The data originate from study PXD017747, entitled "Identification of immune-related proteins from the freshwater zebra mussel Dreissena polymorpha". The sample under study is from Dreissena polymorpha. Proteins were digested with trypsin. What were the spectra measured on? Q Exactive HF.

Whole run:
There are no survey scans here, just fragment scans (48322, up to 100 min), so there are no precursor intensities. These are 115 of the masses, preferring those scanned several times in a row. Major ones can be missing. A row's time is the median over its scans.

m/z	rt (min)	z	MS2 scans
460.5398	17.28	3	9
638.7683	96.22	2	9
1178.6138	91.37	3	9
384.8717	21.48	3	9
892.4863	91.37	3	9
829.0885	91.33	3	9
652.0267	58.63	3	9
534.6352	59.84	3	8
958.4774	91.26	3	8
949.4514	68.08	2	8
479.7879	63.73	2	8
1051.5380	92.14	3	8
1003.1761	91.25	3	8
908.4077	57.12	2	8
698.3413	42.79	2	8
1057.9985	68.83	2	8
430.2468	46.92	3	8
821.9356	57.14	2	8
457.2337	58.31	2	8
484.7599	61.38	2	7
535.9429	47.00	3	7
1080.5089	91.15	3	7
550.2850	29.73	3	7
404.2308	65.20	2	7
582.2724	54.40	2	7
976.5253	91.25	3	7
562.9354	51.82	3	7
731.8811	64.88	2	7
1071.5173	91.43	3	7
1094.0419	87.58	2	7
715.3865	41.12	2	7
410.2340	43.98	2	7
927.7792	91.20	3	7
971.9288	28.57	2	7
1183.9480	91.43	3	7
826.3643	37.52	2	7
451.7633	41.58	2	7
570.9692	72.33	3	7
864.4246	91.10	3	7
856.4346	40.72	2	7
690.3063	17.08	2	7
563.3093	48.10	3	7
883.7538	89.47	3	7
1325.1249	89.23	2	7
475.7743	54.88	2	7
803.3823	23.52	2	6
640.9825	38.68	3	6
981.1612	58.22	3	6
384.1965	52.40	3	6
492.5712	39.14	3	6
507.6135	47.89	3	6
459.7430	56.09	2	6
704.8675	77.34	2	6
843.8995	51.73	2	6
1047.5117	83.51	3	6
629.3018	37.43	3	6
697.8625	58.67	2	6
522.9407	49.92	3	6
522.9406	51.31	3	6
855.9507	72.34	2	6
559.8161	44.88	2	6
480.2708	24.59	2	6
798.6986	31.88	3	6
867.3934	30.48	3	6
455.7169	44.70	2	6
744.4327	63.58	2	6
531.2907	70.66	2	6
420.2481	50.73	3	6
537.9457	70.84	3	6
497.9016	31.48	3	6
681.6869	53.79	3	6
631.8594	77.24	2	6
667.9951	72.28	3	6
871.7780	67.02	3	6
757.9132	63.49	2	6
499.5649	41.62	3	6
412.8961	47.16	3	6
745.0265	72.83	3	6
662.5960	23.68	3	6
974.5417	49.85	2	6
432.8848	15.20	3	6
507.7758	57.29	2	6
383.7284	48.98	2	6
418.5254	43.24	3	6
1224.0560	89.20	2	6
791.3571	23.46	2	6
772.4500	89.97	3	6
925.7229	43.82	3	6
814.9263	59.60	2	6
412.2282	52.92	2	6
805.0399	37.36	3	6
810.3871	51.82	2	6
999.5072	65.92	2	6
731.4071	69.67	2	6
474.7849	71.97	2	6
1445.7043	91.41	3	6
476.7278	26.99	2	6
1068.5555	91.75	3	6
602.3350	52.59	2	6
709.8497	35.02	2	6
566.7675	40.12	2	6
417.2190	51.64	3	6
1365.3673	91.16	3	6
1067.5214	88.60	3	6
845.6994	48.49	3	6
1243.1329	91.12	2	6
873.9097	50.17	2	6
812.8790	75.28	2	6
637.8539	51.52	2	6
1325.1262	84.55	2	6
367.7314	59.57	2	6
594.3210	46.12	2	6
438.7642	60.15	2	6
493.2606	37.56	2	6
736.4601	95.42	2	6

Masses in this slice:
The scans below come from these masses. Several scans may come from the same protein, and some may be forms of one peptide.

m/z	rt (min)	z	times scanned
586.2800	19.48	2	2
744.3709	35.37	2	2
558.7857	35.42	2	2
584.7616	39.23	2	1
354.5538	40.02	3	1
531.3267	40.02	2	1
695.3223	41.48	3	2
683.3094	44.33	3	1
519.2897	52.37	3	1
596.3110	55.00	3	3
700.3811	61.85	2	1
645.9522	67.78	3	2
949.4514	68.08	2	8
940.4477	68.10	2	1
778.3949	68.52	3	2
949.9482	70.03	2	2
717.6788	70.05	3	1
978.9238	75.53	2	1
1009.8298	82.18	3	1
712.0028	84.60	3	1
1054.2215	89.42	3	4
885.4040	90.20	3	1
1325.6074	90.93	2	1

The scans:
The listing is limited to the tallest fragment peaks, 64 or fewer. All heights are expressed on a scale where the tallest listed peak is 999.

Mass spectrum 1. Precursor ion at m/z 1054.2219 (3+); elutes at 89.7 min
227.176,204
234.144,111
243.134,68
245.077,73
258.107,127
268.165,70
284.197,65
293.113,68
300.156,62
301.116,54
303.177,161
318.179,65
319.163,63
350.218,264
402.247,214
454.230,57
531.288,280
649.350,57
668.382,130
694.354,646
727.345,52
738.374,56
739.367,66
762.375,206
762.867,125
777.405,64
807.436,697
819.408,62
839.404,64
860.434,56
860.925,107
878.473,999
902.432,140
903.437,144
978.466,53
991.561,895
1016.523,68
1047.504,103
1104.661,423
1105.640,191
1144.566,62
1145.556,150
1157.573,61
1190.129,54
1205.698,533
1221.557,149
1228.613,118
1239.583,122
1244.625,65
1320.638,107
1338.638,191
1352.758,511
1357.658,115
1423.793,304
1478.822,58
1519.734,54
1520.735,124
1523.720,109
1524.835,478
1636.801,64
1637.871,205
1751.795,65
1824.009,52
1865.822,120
Likeliest peptide: VIHPAMQGGSSSSVNALTAFTLIALYEVQR
Match probability: 99%
From: Uncharacterized protein (DPMN_108715, A0A9D4K9F4)
Peaks accounted for: internal LI (227.176); internal YE (293.113); y2 (303.177); b3 (350.218); y3 (402.247); y4 (531.288); b6 (649.350); y11-NH3++ (668.382); y5 (694.354); b16++ (762.375); b7 (777.405); y6 (807.436); b18-H2O++ (860.434); b18-NH3++ (860.925); y7 (878.473); b10 (978.466); y8 (991.561); b11-H2O (1047.504); y9 (1104.661); y10 (1205.698); b13-H2O (1221.557); b13 (1239.583); b14-H2O (1320.638); b14 (1338.638); y11 (1352.758); y12 (1423.793); b16 (1523.720); y13 (1524.835); b17 (1636.801)

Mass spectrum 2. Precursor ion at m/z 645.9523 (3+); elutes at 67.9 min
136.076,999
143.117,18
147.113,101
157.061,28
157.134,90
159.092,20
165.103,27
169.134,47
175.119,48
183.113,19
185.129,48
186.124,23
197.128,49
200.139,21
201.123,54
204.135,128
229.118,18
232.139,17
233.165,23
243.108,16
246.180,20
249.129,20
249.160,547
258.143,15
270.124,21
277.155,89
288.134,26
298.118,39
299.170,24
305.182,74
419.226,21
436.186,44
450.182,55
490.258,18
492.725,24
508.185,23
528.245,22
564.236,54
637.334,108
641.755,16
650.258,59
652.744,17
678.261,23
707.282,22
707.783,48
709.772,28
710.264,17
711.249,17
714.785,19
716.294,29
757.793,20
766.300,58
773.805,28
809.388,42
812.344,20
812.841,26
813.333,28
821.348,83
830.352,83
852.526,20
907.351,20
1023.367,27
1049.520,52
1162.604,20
Likeliest peptide: YILDNQNLDGDFANTGK with a calcium ion in place of two protons (+37.947 Da) (unlocalised)
Match probability: 90%
From: Uncharacterized protein (DPMN_108715, A0A9D4K9F4)
Peaks accounted for: Y immonium (136.076); y1 (147.113); y2-H2O (186.124); internal LD-CO (201.123); y2 (204.135); internal LD (229.118); internal NQ (243.108); a2 (249.160); b2 (277.155); y3 (305.182); y4 (419.226); y5 (490.258); y6 (637.334); y13-H2O++ (707.282); y13-NH3++ (707.783); y13++ (716.294); y14++ (773.805); y8 (809.388); y15-H2O++ (821.348); y15++ (830.352)

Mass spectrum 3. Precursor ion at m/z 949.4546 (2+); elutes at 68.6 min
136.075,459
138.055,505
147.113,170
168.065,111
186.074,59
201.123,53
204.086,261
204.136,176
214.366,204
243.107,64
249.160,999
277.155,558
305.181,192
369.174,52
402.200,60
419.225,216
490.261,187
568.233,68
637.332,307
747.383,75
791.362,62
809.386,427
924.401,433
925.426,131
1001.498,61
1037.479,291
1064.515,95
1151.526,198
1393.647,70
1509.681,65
Against scan 2, the neutral mass is about 37.94 Da lighter. Shared peaks include that scan's b2, y1, y2, y3, y4, y5, y6 and y8.
Likeliest peptide: YILDNQNLDGDFANTGK
Match probability: 99%
From: Uncharacterized protein (DPMN_108715, A0A9D4K9F4)
Peaks accounted for: Y immonium (136.075); y1 (147.113); y2 (204.136); internal NQ (243.107); a2 (249.160); b2 (277.155); y3 (305.181); y4-NH3 (402.200); y4 (419.225); y5 (490.261); y6 (637.332); y8-H2O (791.362); y8 (809.386); y9 (924.401); y10 (1037.479); y11 (1151.526); y13 (1393.647)

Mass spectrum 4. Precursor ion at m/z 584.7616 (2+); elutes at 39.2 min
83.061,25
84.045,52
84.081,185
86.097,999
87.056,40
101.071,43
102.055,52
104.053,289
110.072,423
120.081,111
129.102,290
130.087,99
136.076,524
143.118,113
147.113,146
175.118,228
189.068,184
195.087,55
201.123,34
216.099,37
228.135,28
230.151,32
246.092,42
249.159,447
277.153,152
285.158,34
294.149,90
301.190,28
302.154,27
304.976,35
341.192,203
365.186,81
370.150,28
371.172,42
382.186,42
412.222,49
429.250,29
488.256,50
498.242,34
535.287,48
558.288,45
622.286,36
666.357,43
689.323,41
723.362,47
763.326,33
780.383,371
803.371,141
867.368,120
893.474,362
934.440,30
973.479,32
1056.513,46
Likeliest peptide: MGINMEQAM(+15.99)K
Match probability: 99%
From: Uncharacterized protein (DPMN_066046, A0A9D3YSR7)
Peaks accounted for: E-H2O immonium (84.045); K-NH3 immonium (84.081); L/I immonium (86.097); N immonium (87.056); Q immonium (101.071); E immonium (102.055); M immonium (104.053); y1-H2O (129.102); y1-NH3 (130.087); y1 (147.113); b2 (189.068); y2-CH4SO (230.151); internal GIN (285.158); y2 (294.149); y3-CH4SO (301.190); b3 (302.154); y3 (365.186); y5-CH4SO (558.288); y5 (622.286); y7-CH4SO (803.371); y7 (867.368); y9-CH4SO (973.479)

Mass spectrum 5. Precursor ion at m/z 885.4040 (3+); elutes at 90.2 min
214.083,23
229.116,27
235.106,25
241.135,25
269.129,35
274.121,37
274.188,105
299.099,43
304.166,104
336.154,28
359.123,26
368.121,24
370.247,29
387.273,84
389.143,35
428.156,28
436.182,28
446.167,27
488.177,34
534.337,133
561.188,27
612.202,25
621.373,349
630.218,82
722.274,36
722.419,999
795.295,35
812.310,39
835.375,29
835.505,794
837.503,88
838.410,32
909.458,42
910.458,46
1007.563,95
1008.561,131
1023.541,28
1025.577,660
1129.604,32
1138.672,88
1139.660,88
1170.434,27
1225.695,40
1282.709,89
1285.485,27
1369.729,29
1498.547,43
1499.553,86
Likeliest peptide: GDGSFSNFGDADDSGSLW(+3.99)LTSFIVR
Match probability: 90%
From: Uncharacterized protein (DPMN_108715, A0A9D4K9F4)
Peaks accounted for: internal SF (235.106); y2 (274.188); b4-H2O (299.099); internal LW(+3.99) (304.166); internal TSF (336.154); internal GDAD (359.123); y3-NH3 (370.247); y3 (387.273); internal SFSN (436.182); b5-H2O (446.167); y4 (534.337); y5 (621.373); y6 (722.419); b8-NH3 (795.295); b8 (812.310); y7 (835.505); y8-H2O (1007.563); y8-NH3 (1008.561); y8 (1025.577); y9 (1138.672); b12 (1170.434); y10 (1225.695); y11 (1282.709); b16-H2O (1498.547)

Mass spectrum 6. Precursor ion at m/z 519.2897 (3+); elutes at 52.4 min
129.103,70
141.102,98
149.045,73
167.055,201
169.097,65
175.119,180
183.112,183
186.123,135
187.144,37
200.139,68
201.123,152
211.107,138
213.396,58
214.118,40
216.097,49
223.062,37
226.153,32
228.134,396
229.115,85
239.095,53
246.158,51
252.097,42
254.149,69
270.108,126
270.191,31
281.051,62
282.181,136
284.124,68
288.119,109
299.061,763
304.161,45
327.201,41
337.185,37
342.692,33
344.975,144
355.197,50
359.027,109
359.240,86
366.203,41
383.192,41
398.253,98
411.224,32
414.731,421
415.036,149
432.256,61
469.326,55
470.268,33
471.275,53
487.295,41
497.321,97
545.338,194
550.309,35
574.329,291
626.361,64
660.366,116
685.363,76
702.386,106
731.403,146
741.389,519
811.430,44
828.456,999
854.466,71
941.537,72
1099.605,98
Likeliest peptide: RLQVEDLQSQLAR
Match probability: 99%
From: Myosin motor domain-containing protein (DPMN_026642, A0A9D4RDQ0)
Peaks accounted for: y1 (175.119); y2 (246.158); b2 (270.191); y6-H2O++ (342.692); y3 (359.240); b3 (398.253); a4 (469.326); y4-NH3 (470.268); y4 (487.295); b4 (497.321); y5 (574.329); b5 (626.361); y6-NH3 (685.363); y6 (702.386); b6 (741.389); b7 (854.466)
Apparently also in the isolation window: LNVEGTLPADLKER (3+), giving b2 (228.134); y2 (304.161); b3 (327.201); y3 (432.256); y4 (545.338); y5 (660.366); y6 (731.403); y7 (828.456); y8 (941.537); y10 (1099.605)

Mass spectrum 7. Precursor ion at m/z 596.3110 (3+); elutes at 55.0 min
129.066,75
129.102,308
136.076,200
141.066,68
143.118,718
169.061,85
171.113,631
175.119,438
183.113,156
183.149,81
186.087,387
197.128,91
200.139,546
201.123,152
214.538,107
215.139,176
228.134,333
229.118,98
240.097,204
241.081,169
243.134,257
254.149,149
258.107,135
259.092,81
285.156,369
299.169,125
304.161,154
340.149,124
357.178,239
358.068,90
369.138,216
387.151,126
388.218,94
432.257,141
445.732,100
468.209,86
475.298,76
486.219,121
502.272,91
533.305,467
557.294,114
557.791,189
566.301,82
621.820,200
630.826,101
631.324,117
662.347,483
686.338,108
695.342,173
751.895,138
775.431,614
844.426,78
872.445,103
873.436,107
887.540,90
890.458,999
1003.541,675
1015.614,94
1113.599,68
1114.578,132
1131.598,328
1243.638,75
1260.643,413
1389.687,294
Likeliest peptide: VANLEEQLDLETKER
Match probability: 99%
From: Myosin motor domain-containing protein (DPMN_026642, A0A9D4RDQ0)
Peaks accounted for: a2 (143.118); b2 (171.113); y1 (175.119); internal AN (186.087); internal NL-CO (200.139); internal LD-CO (201.123); internal LE-CO (215.139); internal NL (228.134); internal LD (229.118); internal EQ-H2O (240.097); internal EE-H2O (241.081); internal LE (243.134); internal EQ (258.107); internal EE (259.092); b3 (285.156); internal ANL (299.169); y2 (304.161); internal NLE (357.178); internal EEQ-H2O (369.138); internal EEQ (387.151); y6++ (388.218); y3 (432.257); y7++ (445.732); internal NLEE (486.219); y8++ (502.272); y4 (533.305); y9-H2O++ (557.294); y9-NH3++ (557.791); y9++ (566.301); y10-H2O++ (621.820); y10++ (630.826); y10++ isotope (631.324); y5 (662.347); y11-H2O++ (686.338); y11++ (695.342); y12++ (751.895); y6 (775.431); y14++ (844.426); y7-H2O (872.445); y7-NH3 (873.436); y7 (890.458); y8 (1003.541); y9-H2O (1113.599); y9-NH3 (1114.578); y9 (1131.598); y10 (1260.643); y11 (1389.687)

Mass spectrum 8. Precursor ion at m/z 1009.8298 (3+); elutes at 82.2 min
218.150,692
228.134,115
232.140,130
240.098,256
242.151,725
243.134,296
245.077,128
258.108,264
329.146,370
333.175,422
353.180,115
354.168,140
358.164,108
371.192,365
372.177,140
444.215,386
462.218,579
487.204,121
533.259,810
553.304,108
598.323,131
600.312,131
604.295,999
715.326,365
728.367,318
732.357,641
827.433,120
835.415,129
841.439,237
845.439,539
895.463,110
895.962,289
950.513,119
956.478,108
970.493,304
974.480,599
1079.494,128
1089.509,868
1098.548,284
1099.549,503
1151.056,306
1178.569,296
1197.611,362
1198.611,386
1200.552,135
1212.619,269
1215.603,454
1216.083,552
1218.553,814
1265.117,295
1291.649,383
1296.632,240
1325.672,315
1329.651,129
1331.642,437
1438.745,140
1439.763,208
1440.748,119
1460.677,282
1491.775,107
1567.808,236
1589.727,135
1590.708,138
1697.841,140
Likeliest peptide: GLAEQVESQRVQIEELEDELQAAEDAK
Match probability: 99%
From: Myosin motor domain-containing protein (DPMN_026642, A0A9D4RDQ0)
Peaks accounted for: y2 (218.150); internal QV (228.134); internal EQ-H2O (240.098); b3 (242.151); internal IE (243.134); internal ED (245.077); internal EQ (258.108); internal AEQ (329.146); y3 (333.175); b4-H2O (353.180); internal IEE-H2O (354.168); y7-NH3++ (358.164); b4 (371.192); internal IEE (372.177); y4-H2O (444.215); y4 (462.218); internal ELED (487.204); y5 (533.259); b6 (598.323); y6 (604.295); y7-NH3 (715.326); y7 (732.357); y8-H2O (827.433); y8 (845.439); y9-H2O (956.478); y9 (974.480); y10 (1089.509); b10 (1098.548); y20++ (1151.056); b11 (1197.611); b11 isotope (1198.611); y11-H2O (1200.552); b21++ (1212.619); y21++ (1215.603); y11 (1218.553); y22++ (1265.117); b12 (1325.672); y12 (1331.642); b13 (1438.745); y13 (1460.677); b14 (1567.808); y14 (1589.727)

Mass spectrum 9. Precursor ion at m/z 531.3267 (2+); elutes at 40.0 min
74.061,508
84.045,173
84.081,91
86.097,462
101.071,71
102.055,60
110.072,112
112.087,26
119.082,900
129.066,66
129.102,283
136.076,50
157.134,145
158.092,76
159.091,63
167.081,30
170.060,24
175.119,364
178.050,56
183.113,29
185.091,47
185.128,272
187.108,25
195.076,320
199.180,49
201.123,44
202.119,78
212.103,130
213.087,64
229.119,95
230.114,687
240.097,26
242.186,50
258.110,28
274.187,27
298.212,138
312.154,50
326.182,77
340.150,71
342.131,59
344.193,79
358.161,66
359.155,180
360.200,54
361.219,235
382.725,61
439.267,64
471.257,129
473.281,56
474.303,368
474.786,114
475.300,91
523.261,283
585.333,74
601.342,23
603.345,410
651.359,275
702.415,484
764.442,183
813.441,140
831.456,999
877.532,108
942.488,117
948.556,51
Likeliest peptide: IALLKGYQR
Match probability: 99%
From: Uncharacterized protein (DPMN_108715, A0A9D4K9F4)
Peaks accounted for: Q-NH3 immonium (84.045); K-NH3 immonium (84.081); L/I immonium (86.097); Q immonium (101.071); R-NH3 immonium (112.087); Y immonium (136.076); a2 (157.134); y1-NH3 (158.092); y1 (175.119); b2 (185.128); b3 (298.212); y5++ (326.182); y6++ (382.725); y7++ (439.267); y8++ (474.786); y4 (523.261); y5 (651.359); y6 (764.442); y7 (877.532); y8 (948.556)

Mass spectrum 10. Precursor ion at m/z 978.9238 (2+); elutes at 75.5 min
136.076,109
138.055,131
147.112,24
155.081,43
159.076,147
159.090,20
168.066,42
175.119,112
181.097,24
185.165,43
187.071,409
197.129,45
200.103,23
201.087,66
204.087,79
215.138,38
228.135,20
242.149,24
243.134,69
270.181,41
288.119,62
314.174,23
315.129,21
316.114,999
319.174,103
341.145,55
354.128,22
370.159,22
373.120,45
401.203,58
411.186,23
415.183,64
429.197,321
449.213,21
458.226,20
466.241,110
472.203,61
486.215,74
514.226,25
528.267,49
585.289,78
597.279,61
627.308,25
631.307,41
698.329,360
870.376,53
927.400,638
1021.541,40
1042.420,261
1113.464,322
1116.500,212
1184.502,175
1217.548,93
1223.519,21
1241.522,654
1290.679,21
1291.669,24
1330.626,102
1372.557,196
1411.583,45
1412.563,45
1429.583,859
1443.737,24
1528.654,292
Likeliest peptide: DAEIVGMGAADGGDTMFGSR
Match probability: 99%
From: Myosin motor domain-containing protein (DPMN_026642, A0A9D4RDQ0)
Peaks accounted for: a2 (159.076); y1 (175.119); b2 (187.071); internal GAA (200.103); internal AE (201.087); internal EI-CO (215.138); internal EI (243.134); internal IVG (270.181); a3 (288.119); internal GAAD (315.129); b3 (316.114); y3 (319.174); a4 (401.203); b4-H2O (411.186); b4 (429.197); y4-NH3 (449.213); y4 (466.241); b5 (528.267); b6 (585.289); y5 (597.279); y6 (698.329); y8 (870.376); y9 (927.400); y10 (1042.420); y11 (1113.464); y12 (1184.502); y13-H2O (1223.519); y13 (1241.522); y14 (1372.557); y15-H2O (1411.583); y15-NH3 (1412.563); y15 (1429.583); y16 (1528.654)

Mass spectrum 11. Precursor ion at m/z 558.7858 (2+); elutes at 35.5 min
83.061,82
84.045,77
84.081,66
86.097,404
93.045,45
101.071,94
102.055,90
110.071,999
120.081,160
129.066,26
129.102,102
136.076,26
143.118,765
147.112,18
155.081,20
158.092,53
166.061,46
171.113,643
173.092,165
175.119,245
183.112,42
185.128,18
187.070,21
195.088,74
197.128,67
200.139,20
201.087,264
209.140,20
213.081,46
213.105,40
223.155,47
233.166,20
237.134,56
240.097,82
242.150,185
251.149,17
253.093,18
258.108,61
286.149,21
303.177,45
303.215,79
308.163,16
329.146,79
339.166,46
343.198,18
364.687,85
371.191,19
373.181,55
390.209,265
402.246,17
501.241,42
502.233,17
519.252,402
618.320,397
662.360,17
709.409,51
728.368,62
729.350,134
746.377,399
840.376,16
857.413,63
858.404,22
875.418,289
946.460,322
Likeliest peptide: GLAEQVESQR
Match probability: 99%
From: Myosin motor domain-containing protein (DPMN_026642, A0A9D4RDQ0)
Peaks accounted for: E-H2O immonium (84.045); L/I immonium (86.097); Q immonium (101.071); E immonium (102.055); a2 (143.118); y1-NH3 (158.092); b2 (171.113); internal AE-CO (173.092); y1 (175.119); internal LA (185.128); internal AE (201.087); internal EQ-H2O (240.097); b3 (242.150); internal EQ (258.108); y2-NH3 (286.149); y2 (303.177); internal AEQ (329.146); a4 (343.198); y6-H2O++ (364.687); b4 (371.191); y3-NH3 (373.181); y3 (390.209); y4-H2O (501.241); y4 (519.252); y5 (618.320); y6-H2O (728.368); y6-NH3 (729.350); y6 (746.377); y7-H2O (857.413); y7 (875.418); y8 (946.460)

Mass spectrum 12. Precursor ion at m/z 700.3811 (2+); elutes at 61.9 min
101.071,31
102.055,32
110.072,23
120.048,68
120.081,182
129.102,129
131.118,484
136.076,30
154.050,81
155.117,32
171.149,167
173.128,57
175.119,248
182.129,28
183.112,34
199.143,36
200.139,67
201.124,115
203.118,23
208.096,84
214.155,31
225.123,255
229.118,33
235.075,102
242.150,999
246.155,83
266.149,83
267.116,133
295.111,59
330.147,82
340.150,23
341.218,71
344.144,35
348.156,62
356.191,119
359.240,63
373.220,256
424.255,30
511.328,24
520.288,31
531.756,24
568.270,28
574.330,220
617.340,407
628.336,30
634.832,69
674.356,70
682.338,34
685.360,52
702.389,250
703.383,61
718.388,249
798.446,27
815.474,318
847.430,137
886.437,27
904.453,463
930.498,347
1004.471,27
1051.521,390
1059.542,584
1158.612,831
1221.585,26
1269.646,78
Against scan 6, this peptide measures about 156.10 Da lighter. The peaks in common include scan 6's y1, y2, y3, y5 and y6. Shifted by that mass: scan 6's b3 to 242.150 (b2 here), b4 to 341.218 (b3 here).
Likeliest peptide: LQVEDLQSQLAR
Match probability: 99%
From: Myosin motor domain-containing protein (DPMN_026642, A0A9D4RDQ0)
Peaks accounted for: Q immonium (101.071); E immonium (102.055); y1 (175.119); a2 (214.155); b2-NH3 (225.123); internal VE (229.118); b2 (242.150); y2 (246.155); b3 (341.218); internal VED (344.144); y3 (359.240); y5 (574.330); y11-H2O++ (634.832); y6-NH3 (685.360); y6 (702.389); y7-NH3 (798.446); y7 (815.474); y8 (930.498); y9 (1059.542); y10 (1158.612); y11-NH3 (1269.646)
Apparently also in the isolation window: LSM(+15.99)FGETPFPTR (2+), giving b2 (201.124); b3 (348.156); y3 (373.220); y4 (520.288); y5 (617.340); y6 (718.388); y7 (847.430); y8 (904.453); y9 (1051.521)

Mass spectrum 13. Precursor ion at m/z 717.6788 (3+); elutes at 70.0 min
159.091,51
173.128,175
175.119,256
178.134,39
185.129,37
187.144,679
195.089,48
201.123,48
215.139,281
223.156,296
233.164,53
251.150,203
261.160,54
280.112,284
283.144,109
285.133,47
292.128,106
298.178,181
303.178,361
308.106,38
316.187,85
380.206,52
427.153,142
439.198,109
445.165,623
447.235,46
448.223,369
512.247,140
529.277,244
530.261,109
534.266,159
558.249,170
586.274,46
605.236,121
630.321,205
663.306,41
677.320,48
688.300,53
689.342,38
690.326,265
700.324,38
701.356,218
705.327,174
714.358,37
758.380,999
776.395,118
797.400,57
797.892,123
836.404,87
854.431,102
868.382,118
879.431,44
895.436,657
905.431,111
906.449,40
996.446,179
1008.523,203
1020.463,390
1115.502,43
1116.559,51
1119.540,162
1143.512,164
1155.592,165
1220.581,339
Likeliest peptide: C(+57.02)FHIFYQFLHGATPEQR
Match probability: 99%
From: Myosin motor domain-containing protein (DPMN_026642, A0A9D4RDQ0)
Peaks accounted for: y1 (175.119); internal HG (195.089); internal HI-CO (223.156); internal IF-CO (233.164); internal HI (251.150); internal IF (261.160); a2 (280.112); internal FH (285.133); internal YQ (292.128); y2 (303.178); b2 (308.106); b3-H2O (427.153); internal FYQ (439.198); b3 (445.165); y8++ (448.223); y4-NH3 (512.247); y4 (529.277); b4 (558.249); y5 (630.321); y6 (701.356); y7 (758.380); y13++ (797.400); b6 (868.382); y8 (895.436); b7 (996.446); y9 (1008.523); b8 (1143.512); y10 (1155.592)

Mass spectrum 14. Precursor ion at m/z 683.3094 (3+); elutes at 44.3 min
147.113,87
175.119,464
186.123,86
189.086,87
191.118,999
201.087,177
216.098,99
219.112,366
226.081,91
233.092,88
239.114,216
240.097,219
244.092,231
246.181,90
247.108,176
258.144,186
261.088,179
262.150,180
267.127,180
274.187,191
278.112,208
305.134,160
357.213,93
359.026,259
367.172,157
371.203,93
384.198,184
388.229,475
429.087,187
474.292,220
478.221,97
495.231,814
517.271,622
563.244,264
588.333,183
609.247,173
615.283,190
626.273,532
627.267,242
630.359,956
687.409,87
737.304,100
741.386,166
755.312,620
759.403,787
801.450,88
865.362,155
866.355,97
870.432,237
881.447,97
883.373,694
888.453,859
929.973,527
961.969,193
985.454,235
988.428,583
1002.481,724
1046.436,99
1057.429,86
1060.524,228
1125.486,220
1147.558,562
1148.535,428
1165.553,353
Likeliest peptide: HTQQMEQYNEELENVR
Match probability: 99%
From: Myosin motor domain-containing protein (DPMN_026642, A0A9D4RDQ0)
Peaks accounted for: y1 (175.119); internal NE-CO (216.098); internal NE-H2O (226.081); b2 (239.114); internal NE (244.092); internal ME (261.088); y2 (274.187); internal YN (278.112); b3 (367.172); y3-NH3 (371.203); y3 (388.229); b4 (495.231); y4 (517.271); b5-NH3 (609.247); b5 (626.273); y5 (630.359); b6-H2O (737.304); y6-H2O (741.386); b6 (755.312); y6 (759.403); b7-H2O (865.362); b7-NH3 (866.355); y7-H2O (870.432); b7 (883.373); y7 (888.453); y8-NH3 (985.454); y8 (1002.481); b8 (1046.436); y9-NH3 (1148.535); y9 (1165.553)

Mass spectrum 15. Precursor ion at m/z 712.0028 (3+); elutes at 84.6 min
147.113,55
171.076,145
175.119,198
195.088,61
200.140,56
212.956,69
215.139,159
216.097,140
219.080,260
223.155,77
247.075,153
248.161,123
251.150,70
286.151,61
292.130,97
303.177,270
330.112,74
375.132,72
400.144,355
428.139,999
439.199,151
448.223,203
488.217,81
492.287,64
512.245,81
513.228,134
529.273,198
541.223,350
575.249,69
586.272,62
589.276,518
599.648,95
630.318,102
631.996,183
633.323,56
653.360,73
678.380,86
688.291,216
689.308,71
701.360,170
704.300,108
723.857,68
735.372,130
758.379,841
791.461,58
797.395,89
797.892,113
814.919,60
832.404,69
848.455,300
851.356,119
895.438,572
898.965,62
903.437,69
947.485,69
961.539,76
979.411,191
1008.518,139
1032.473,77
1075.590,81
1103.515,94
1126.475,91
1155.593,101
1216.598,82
Compared with scan 13, the neutral mass is about 17.03 Da lighter. Recurring here: that scan's y5, y6, y7, y8, y8++, y9, y10 and y13++. Shifted by that mass: that scan's b3 to 428.139, b4 to 541.223, b6 to 851.356, b7 to 979.411, b8 to 1126.475.
Likeliest peptide: C(+39.99)FHIFYQFLHGATPEQR
Match probability: 70%
From: Myosin motor domain-containing protein (DPMN_026642, A0A9D4RDQ0), if the peptide is right
Peaks accounted for: y1 (175.119); internal HG (195.088); internal HI-CO (223.155); internal HI (251.150); y2-NH3 (286.151); internal YQ (292.130); y2 (303.177); a3 (400.144); b3 (428.139); internal FYQ (439.199); y8++ (448.223); y4-NH3 (512.245); a4 (513.228); y4 (529.273); b4 (541.223); y5 (630.318); y11-H2O++ (633.323); b5 (688.291); y6 (701.360); y12++ (723.857); y7 (758.379); y13++ (797.395); y13++ isotope (797.892); b6 (851.356); y8 (895.438); b7 (979.411); y9 (1008.518); b8 (1126.475); y10 (1155.593)

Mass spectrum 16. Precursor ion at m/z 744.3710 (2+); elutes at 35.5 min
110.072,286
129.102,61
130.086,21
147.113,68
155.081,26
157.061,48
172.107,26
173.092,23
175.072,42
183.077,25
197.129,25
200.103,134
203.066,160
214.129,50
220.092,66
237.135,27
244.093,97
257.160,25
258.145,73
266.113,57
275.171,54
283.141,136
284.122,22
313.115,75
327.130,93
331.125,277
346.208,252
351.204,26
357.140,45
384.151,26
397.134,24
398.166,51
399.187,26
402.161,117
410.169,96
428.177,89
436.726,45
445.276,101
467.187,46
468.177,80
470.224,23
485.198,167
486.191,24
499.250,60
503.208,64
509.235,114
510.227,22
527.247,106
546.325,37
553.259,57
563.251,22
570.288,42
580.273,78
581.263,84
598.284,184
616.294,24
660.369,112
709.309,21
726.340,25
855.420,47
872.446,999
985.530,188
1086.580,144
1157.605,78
Likeliest peptide: SDQATLPDNTVAQK
Match probability: 99%
From: Myosin motor domain-containing protein (DPMN_026642, A0A9D4RDQ0)
Peaks accounted for: y1-H2O (129.102); y1-NH3 (130.086); y1 (147.113); internal AT-H2O (155.081); internal QA-CO (172.107); internal AT (173.092); a2 (175.072); internal QA (200.103); b2 (203.066); internal DQ (244.093); y2-H2O (257.160); y2-NH3 (258.145); y2 (275.171); b3-H2O (313.115); internal PDN (327.130); b3 (331.125); y3 (346.208); b4-H2O (384.151); b4 (402.161); internal PDNT (428.177); y8++ (436.726); y4 (445.276); b5-H2O (485.198); b5 (503.208); internal PDNTV (527.247); y5 (546.325); b6-H2O (598.284); b6 (616.294); y6 (660.369); y8-NH3 (855.420); y8 (872.446); y9 (985.530); y10 (1086.580); y11 (1157.605)

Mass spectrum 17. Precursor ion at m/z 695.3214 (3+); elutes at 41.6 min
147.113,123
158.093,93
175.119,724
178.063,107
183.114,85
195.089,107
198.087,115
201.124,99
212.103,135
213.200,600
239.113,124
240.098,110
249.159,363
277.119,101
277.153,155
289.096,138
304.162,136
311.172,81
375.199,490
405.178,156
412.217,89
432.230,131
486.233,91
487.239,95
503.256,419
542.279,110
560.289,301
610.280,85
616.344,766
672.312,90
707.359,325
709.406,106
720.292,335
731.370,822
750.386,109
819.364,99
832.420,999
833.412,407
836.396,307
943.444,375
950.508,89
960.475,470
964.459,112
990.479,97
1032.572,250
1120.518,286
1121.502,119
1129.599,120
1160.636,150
Likeliest peptide: KATMQFEQC(+57.02)QTDLQAER
Match probability: 99%
From: Myosin motor domain-containing protein (DPMN_026642, A0A9D4RDQ0)
Peaks accounted for: y1-NH3 (158.093); y1 (175.119); b2-NH3 (183.114); internal FE (277.119); internal QC(+57.02) (289.096); y2 (304.162); y3 (375.199); internal QFE (405.178); b4 (432.230); y4-NH3 (486.233); y4 (503.256); b5-H2O (542.279); b5 (560.289); y5 (616.344); b6 (707.359); y6 (731.370); b7-NH3 (819.364); y7 (832.420); b7 (836.396); y8-NH3 (943.444); y8 (960.475); b8 (964.459); y9 (1120.518)

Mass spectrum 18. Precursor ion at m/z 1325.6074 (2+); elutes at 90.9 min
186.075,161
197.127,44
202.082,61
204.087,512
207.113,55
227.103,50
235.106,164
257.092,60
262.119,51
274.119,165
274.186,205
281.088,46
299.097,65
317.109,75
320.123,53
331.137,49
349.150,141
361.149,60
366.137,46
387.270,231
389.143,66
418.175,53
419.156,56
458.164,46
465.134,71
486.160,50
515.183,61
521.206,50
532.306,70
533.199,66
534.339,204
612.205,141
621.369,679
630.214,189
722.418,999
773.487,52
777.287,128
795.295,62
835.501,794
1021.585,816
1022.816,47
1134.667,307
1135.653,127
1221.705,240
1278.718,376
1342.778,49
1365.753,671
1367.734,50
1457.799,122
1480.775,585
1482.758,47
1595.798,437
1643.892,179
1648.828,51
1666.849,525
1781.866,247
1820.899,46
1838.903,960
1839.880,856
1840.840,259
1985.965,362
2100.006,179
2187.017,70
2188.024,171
Against scan 5, this peptide measures about 3.99 Da lighter. Shared peaks include scan 5's y2, y3, y4, y5, y6 and y7. Shifted by that mass: scan 5's y8 to 1021.585, y9 to 1134.667, y10 to 1221.705, y11 to 1278.718.
Likeliest peptide: GDGSFSNFGDADDSGSLWLTSFIVR
Match probability: 99%
From: Uncharacterized protein (DPMN_108715, A0A9D4K9F4)
Peaks accounted for: a3 (202.082); internal SF-CO (207.113); internal SF (235.106); internal NF (262.119); y2 (274.186); b4-H2O (299.097); b4 (317.109); internal FGD (320.123); internal FSN (349.150); y3 (387.270); b6-H2O (533.199); y4 (534.339); y5 (621.369); y6 (722.418); b8-NH3 (795.295); y7 (835.501); y8 (1021.585); y9 (1134.667); y10 (1221.705); y11 (1278.718); y12 (1365.753); y13 (1480.775); y14 (1595.798); y15-H2O (1648.828); y15 (1666.849); y16 (1781.866); y17-H2O (1820.899); y17 (1838.903); y18 (1985.965); y19 (2100.006); y20 (2187.017); y20 isotope (2188.024)

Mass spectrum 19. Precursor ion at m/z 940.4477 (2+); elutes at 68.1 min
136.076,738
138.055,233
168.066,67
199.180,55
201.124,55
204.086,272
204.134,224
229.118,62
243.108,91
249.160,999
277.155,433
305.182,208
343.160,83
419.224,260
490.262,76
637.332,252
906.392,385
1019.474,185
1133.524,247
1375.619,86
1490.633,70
Likeliest peptide: YILDNQNLD(-18.01)GDFANTGK
Match probability: 45%
Next best: YILDNQNLDGD(-18.01)FANTGK (confidence 45%)
Positional isomers that this scan does not fully resolve.
From: Uncharacterized protein (DPMN_108715, A0A9D4K9F4)
Peaks accounted for (best match): Y immonium (136.076); internal LD-CO (201.124); y2 (204.134); internal LD (229.118); internal NQ (243.108); a2 (249.160); b2 (277.155); y3 (305.182); internal LDN (343.160); y4 (419.224); y5 (490.262); y6 (637.332); y9 (906.392); y10 (1019.474); y11 (1133.524); y13 (1375.619); y14 (1490.633)

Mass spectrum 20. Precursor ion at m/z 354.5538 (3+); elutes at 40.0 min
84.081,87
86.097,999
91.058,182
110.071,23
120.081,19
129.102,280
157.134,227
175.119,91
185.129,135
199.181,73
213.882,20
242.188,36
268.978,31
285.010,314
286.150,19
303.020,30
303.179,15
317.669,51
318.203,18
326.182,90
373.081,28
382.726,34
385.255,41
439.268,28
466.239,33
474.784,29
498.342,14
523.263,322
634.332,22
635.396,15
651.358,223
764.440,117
Same neutral mass as scan 9, at another charge and at about the same time. Recurring here: that scan's y1, y4, y5, y5++, y6, y6++, y7++ and y8++.
Likeliest peptide: IALLKGYQR
Match probability: 99%
From: Uncharacterized protein (DPMN_108715, A0A9D4K9F4)
Peaks accounted for: K-NH3 immonium (84.081); L/I immonium (86.097); a2 (157.134); y1 (175.119); b2 (185.129); internal LK (242.188); y2-NH3 (286.150); y2 (303.179); y5-NH3++ (317.669); y5++ (326.182); y6++ (382.726); y7++ (439.268); y3 (466.239); y8++ (474.784); y4 (523.263); y5-NH3 (634.332); y5 (651.358); y6 (764.440)

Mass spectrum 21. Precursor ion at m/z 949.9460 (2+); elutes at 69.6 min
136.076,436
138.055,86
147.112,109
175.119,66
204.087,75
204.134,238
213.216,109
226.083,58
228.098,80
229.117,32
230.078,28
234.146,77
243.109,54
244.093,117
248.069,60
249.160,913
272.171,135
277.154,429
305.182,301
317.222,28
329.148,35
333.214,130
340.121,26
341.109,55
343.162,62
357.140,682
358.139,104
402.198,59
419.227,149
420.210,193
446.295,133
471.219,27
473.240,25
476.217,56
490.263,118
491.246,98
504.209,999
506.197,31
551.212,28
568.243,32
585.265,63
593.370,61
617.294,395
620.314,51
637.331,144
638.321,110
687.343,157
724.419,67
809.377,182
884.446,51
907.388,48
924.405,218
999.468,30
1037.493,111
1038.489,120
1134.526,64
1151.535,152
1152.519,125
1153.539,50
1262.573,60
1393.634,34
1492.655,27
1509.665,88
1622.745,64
Likeliest peptide: YILDN(+0.98)QNLDGDFANTGK
Match probability: 40%
Next best: YILDNQNLDGDFANTGK at M+1 (confidence 20%); YILDNQN(+0.98)LDGDFANTGK (confidence 20%); YILDNQ(+0.98)NLDGDFANTGK (confidence 10%)
From: Uncharacterized protein (DPMN_108715, A0A9D4K9F4)
Peaks accounted for (best match): Y immonium (136.076); y1 (147.112); y2 (204.134); internal LD (229.117); internal QN (243.109); internal N(+0.98)Q (244.093); a2 (249.160); b2 (277.154); y3 (305.182); internal NLD (343.162); internal N(+0.98)QN (358.139); y4-NH3 (402.198); y4 (419.227); internal N(+0.98)QNL (471.219); y5-NH3 (473.240); y5 (490.263); y6 (637.331); y8 (809.377); y9-NH3 (907.388); y9 (924.405); y10 (1037.493); y10 isotope (1038.489); y11 (1151.535); y14 (1509.665); y15 (1622.745)

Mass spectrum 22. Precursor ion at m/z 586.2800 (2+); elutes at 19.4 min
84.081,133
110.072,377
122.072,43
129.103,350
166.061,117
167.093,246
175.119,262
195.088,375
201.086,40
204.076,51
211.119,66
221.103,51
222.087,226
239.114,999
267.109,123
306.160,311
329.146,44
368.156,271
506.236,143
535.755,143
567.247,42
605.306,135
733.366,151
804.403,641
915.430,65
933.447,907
Likeliest peptide: THEAQVAEMR
Match probability: 99%
From: Myosin motor domain-containing protein (DPMN_026642, A0A9D4RDQ0)
Peaks accounted for: H immonium (110.072); y1 (175.119); internal EA (201.086); a2 (211.119); b2-H2O (221.103); b2 (239.114); internal HE (267.109); y2 (306.160); internal EAQ (329.146); b3 (368.156); y4 (506.236); y9++ (535.755); b5 (567.247); y5 (605.306); y6 (733.366); y7 (804.403); y8-H2O (915.430); y8 (933.447)

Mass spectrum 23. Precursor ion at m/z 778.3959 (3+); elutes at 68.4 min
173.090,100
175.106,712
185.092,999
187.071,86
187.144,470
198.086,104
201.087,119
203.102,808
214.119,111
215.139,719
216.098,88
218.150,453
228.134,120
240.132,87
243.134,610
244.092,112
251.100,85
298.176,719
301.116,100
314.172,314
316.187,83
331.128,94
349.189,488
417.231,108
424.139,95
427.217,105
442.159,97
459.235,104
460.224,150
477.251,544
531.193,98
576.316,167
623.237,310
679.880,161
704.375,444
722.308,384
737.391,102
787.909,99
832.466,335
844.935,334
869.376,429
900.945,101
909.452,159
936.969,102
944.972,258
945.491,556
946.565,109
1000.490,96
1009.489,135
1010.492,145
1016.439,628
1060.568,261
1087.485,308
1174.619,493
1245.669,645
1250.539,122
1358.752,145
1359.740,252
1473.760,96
Likeliest peptide: TTLEAENTDLANDLKQVQMAK
Match probability: 99%
From: Myosin motor domain-containing protein (DPMN_026642, A0A9D4RDQ0)
Peaks accounted for: internal EA-CO (173.090); a2 (175.106); b2-H2O (185.092); internal TL-CO (187.144); internal NT-H2O (198.086); internal EA (201.087); b2 (203.102); internal TL (215.139); internal NT (216.098); y2 (218.150); internal QV (228.134); internal LE (243.134); internal EN (244.092); b3-H2O (298.176); internal AND (301.116); internal LEA (314.172); b3 (316.187); y3 (349.189); b4-H2O (427.217); y4-H2O (459.235); y4-NH3 (460.224); y4 (477.251); y5 (576.316); y12++ (679.880); y6 (704.375); y13++ (737.391); y14++ (787.909); y7 (832.466); y15++ (844.935); y16-NH3++ (900.945); y16++ (909.452); y17++ (944.972); y18-H2O++ (1000.490); y18++ (1009.489); y9 (1060.568); y10 (1174.619); y11 (1245.669); y12 (1358.752); y13 (1473.760)

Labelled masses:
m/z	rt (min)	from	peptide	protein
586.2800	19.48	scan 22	THEAQVAEMR	Myosin motor domain-containing protein (A0A9D4RDQ0)
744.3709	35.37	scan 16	SDQATLPDNTVAQK	Myosin motor domain-containing protein (A0A9D4RDQ0)
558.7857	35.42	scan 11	GLAEQVESQR	Myosin motor domain-containing protein (A0A9D4RDQ0)
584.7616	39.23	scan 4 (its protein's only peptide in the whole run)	MGINMEQAM(+15.99)K	Uncharacterized protein (A0A9D3YSR7) (rests on one peptide)
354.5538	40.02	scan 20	IALLKGYQR	Uncharacterized protein (A0A9D4K9F4)
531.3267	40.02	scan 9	IALLKGYQR	Uncharacterized protein (A0A9D4K9F4)
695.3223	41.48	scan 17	KATMQFEQC(+57.02)QTDLQAER	Myosin motor domain-containing protein (A0A9D4RDQ0)
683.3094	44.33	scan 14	HTQQMEQYNEELENVR	Myosin motor domain-containing protein (A0A9D4RDQ0)
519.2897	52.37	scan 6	RLQVEDLQSQLAR	Myosin motor domain-containing protein (A0A9D4RDQ0)
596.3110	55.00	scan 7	VANLEEQLDLETKER	Myosin motor domain-containing protein (A0A9D4RDQ0)
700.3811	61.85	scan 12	LQVEDLQSQLAR	Myosin motor domain-containing protein (A0A9D4RDQ0)
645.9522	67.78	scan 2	YILDNQNLDGDFANTGK with a calcium ion in place of two protons (+37.947 Da); the site is not settled	Uncharacterized protein (A0A9D4K9F4)
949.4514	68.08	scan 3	YILDNQNLDGDFANTGK	Uncharacterized protein (A0A9D4K9F4)
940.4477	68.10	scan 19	YILDNQNLD(-18.01)GDFANTGK (site uncertain)	Uncharacterized protein (A0A9D4K9F4)
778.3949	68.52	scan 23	TTLEAENTDLANDLKQVQMAK	Myosin motor domain-containing protein (A0A9D4RDQ0)
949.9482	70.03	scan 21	YILDN(+0.98)QNLDGDFANTGK (modification uncertain)	Uncharacterized protein (A0A9D4K9F4)
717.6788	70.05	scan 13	C(+57.02)FHIFYQFLHGATPEQR	Myosin motor domain-containing protein (A0A9D4RDQ0)
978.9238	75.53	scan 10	DAEIVGMGAADGGDTMFGSR	Myosin motor domain-containing protein (A0A9D4RDQ0)
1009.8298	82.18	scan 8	GLAEQVESQRVQIEELEDELQAAEDAK	Myosin motor domain-containing protein (A0A9D4RDQ0)
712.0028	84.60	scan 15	C(+39.99)FHIFYQFLHGATPEQR (uncertain)	Myosin motor domain-containing protein (A0A9D4RDQ0), if the peptide is right
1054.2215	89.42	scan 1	VIHPAMQGGSSSSVNALTAFTLIALYEVQR	Uncharacterized protein (A0A9D4K9F4)
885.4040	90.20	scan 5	GDGSFSNFGDADDSGSLW(+3.99)LTSFIVR	Uncharacterized protein (A0A9D4K9F4)
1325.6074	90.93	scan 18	GDGSFSNFGDADDSGSLWLTSFIVR	Uncharacterized protein (A0A9D4K9F4)

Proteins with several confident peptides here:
- Scans 1, 2, 3, 5, 9, 18, 19, 20 and 21: 4 peptides of Uncharacterized protein (DPMN_108715, A0A9D4K9F4). These scans cover residues 1028-1036, 1043-1067 and 1075-1121 of its 1146 residues.
- Scans 6, 7, 8, 10, 11, 12, 13, 14, 16, 17, 22 and 23: 12 peptides of Myosin motor domain-containing protein (DPMN_026642, A0A9D4RDQ0). These scans cover residues 181-197, 268-281, 518-537, 968-980, 1082-1091, 1094-1109, 1120-1140, 1429-1455, 1654-1670 and 1716-1730 of its 1856 residues. Scan 15 may belong here too.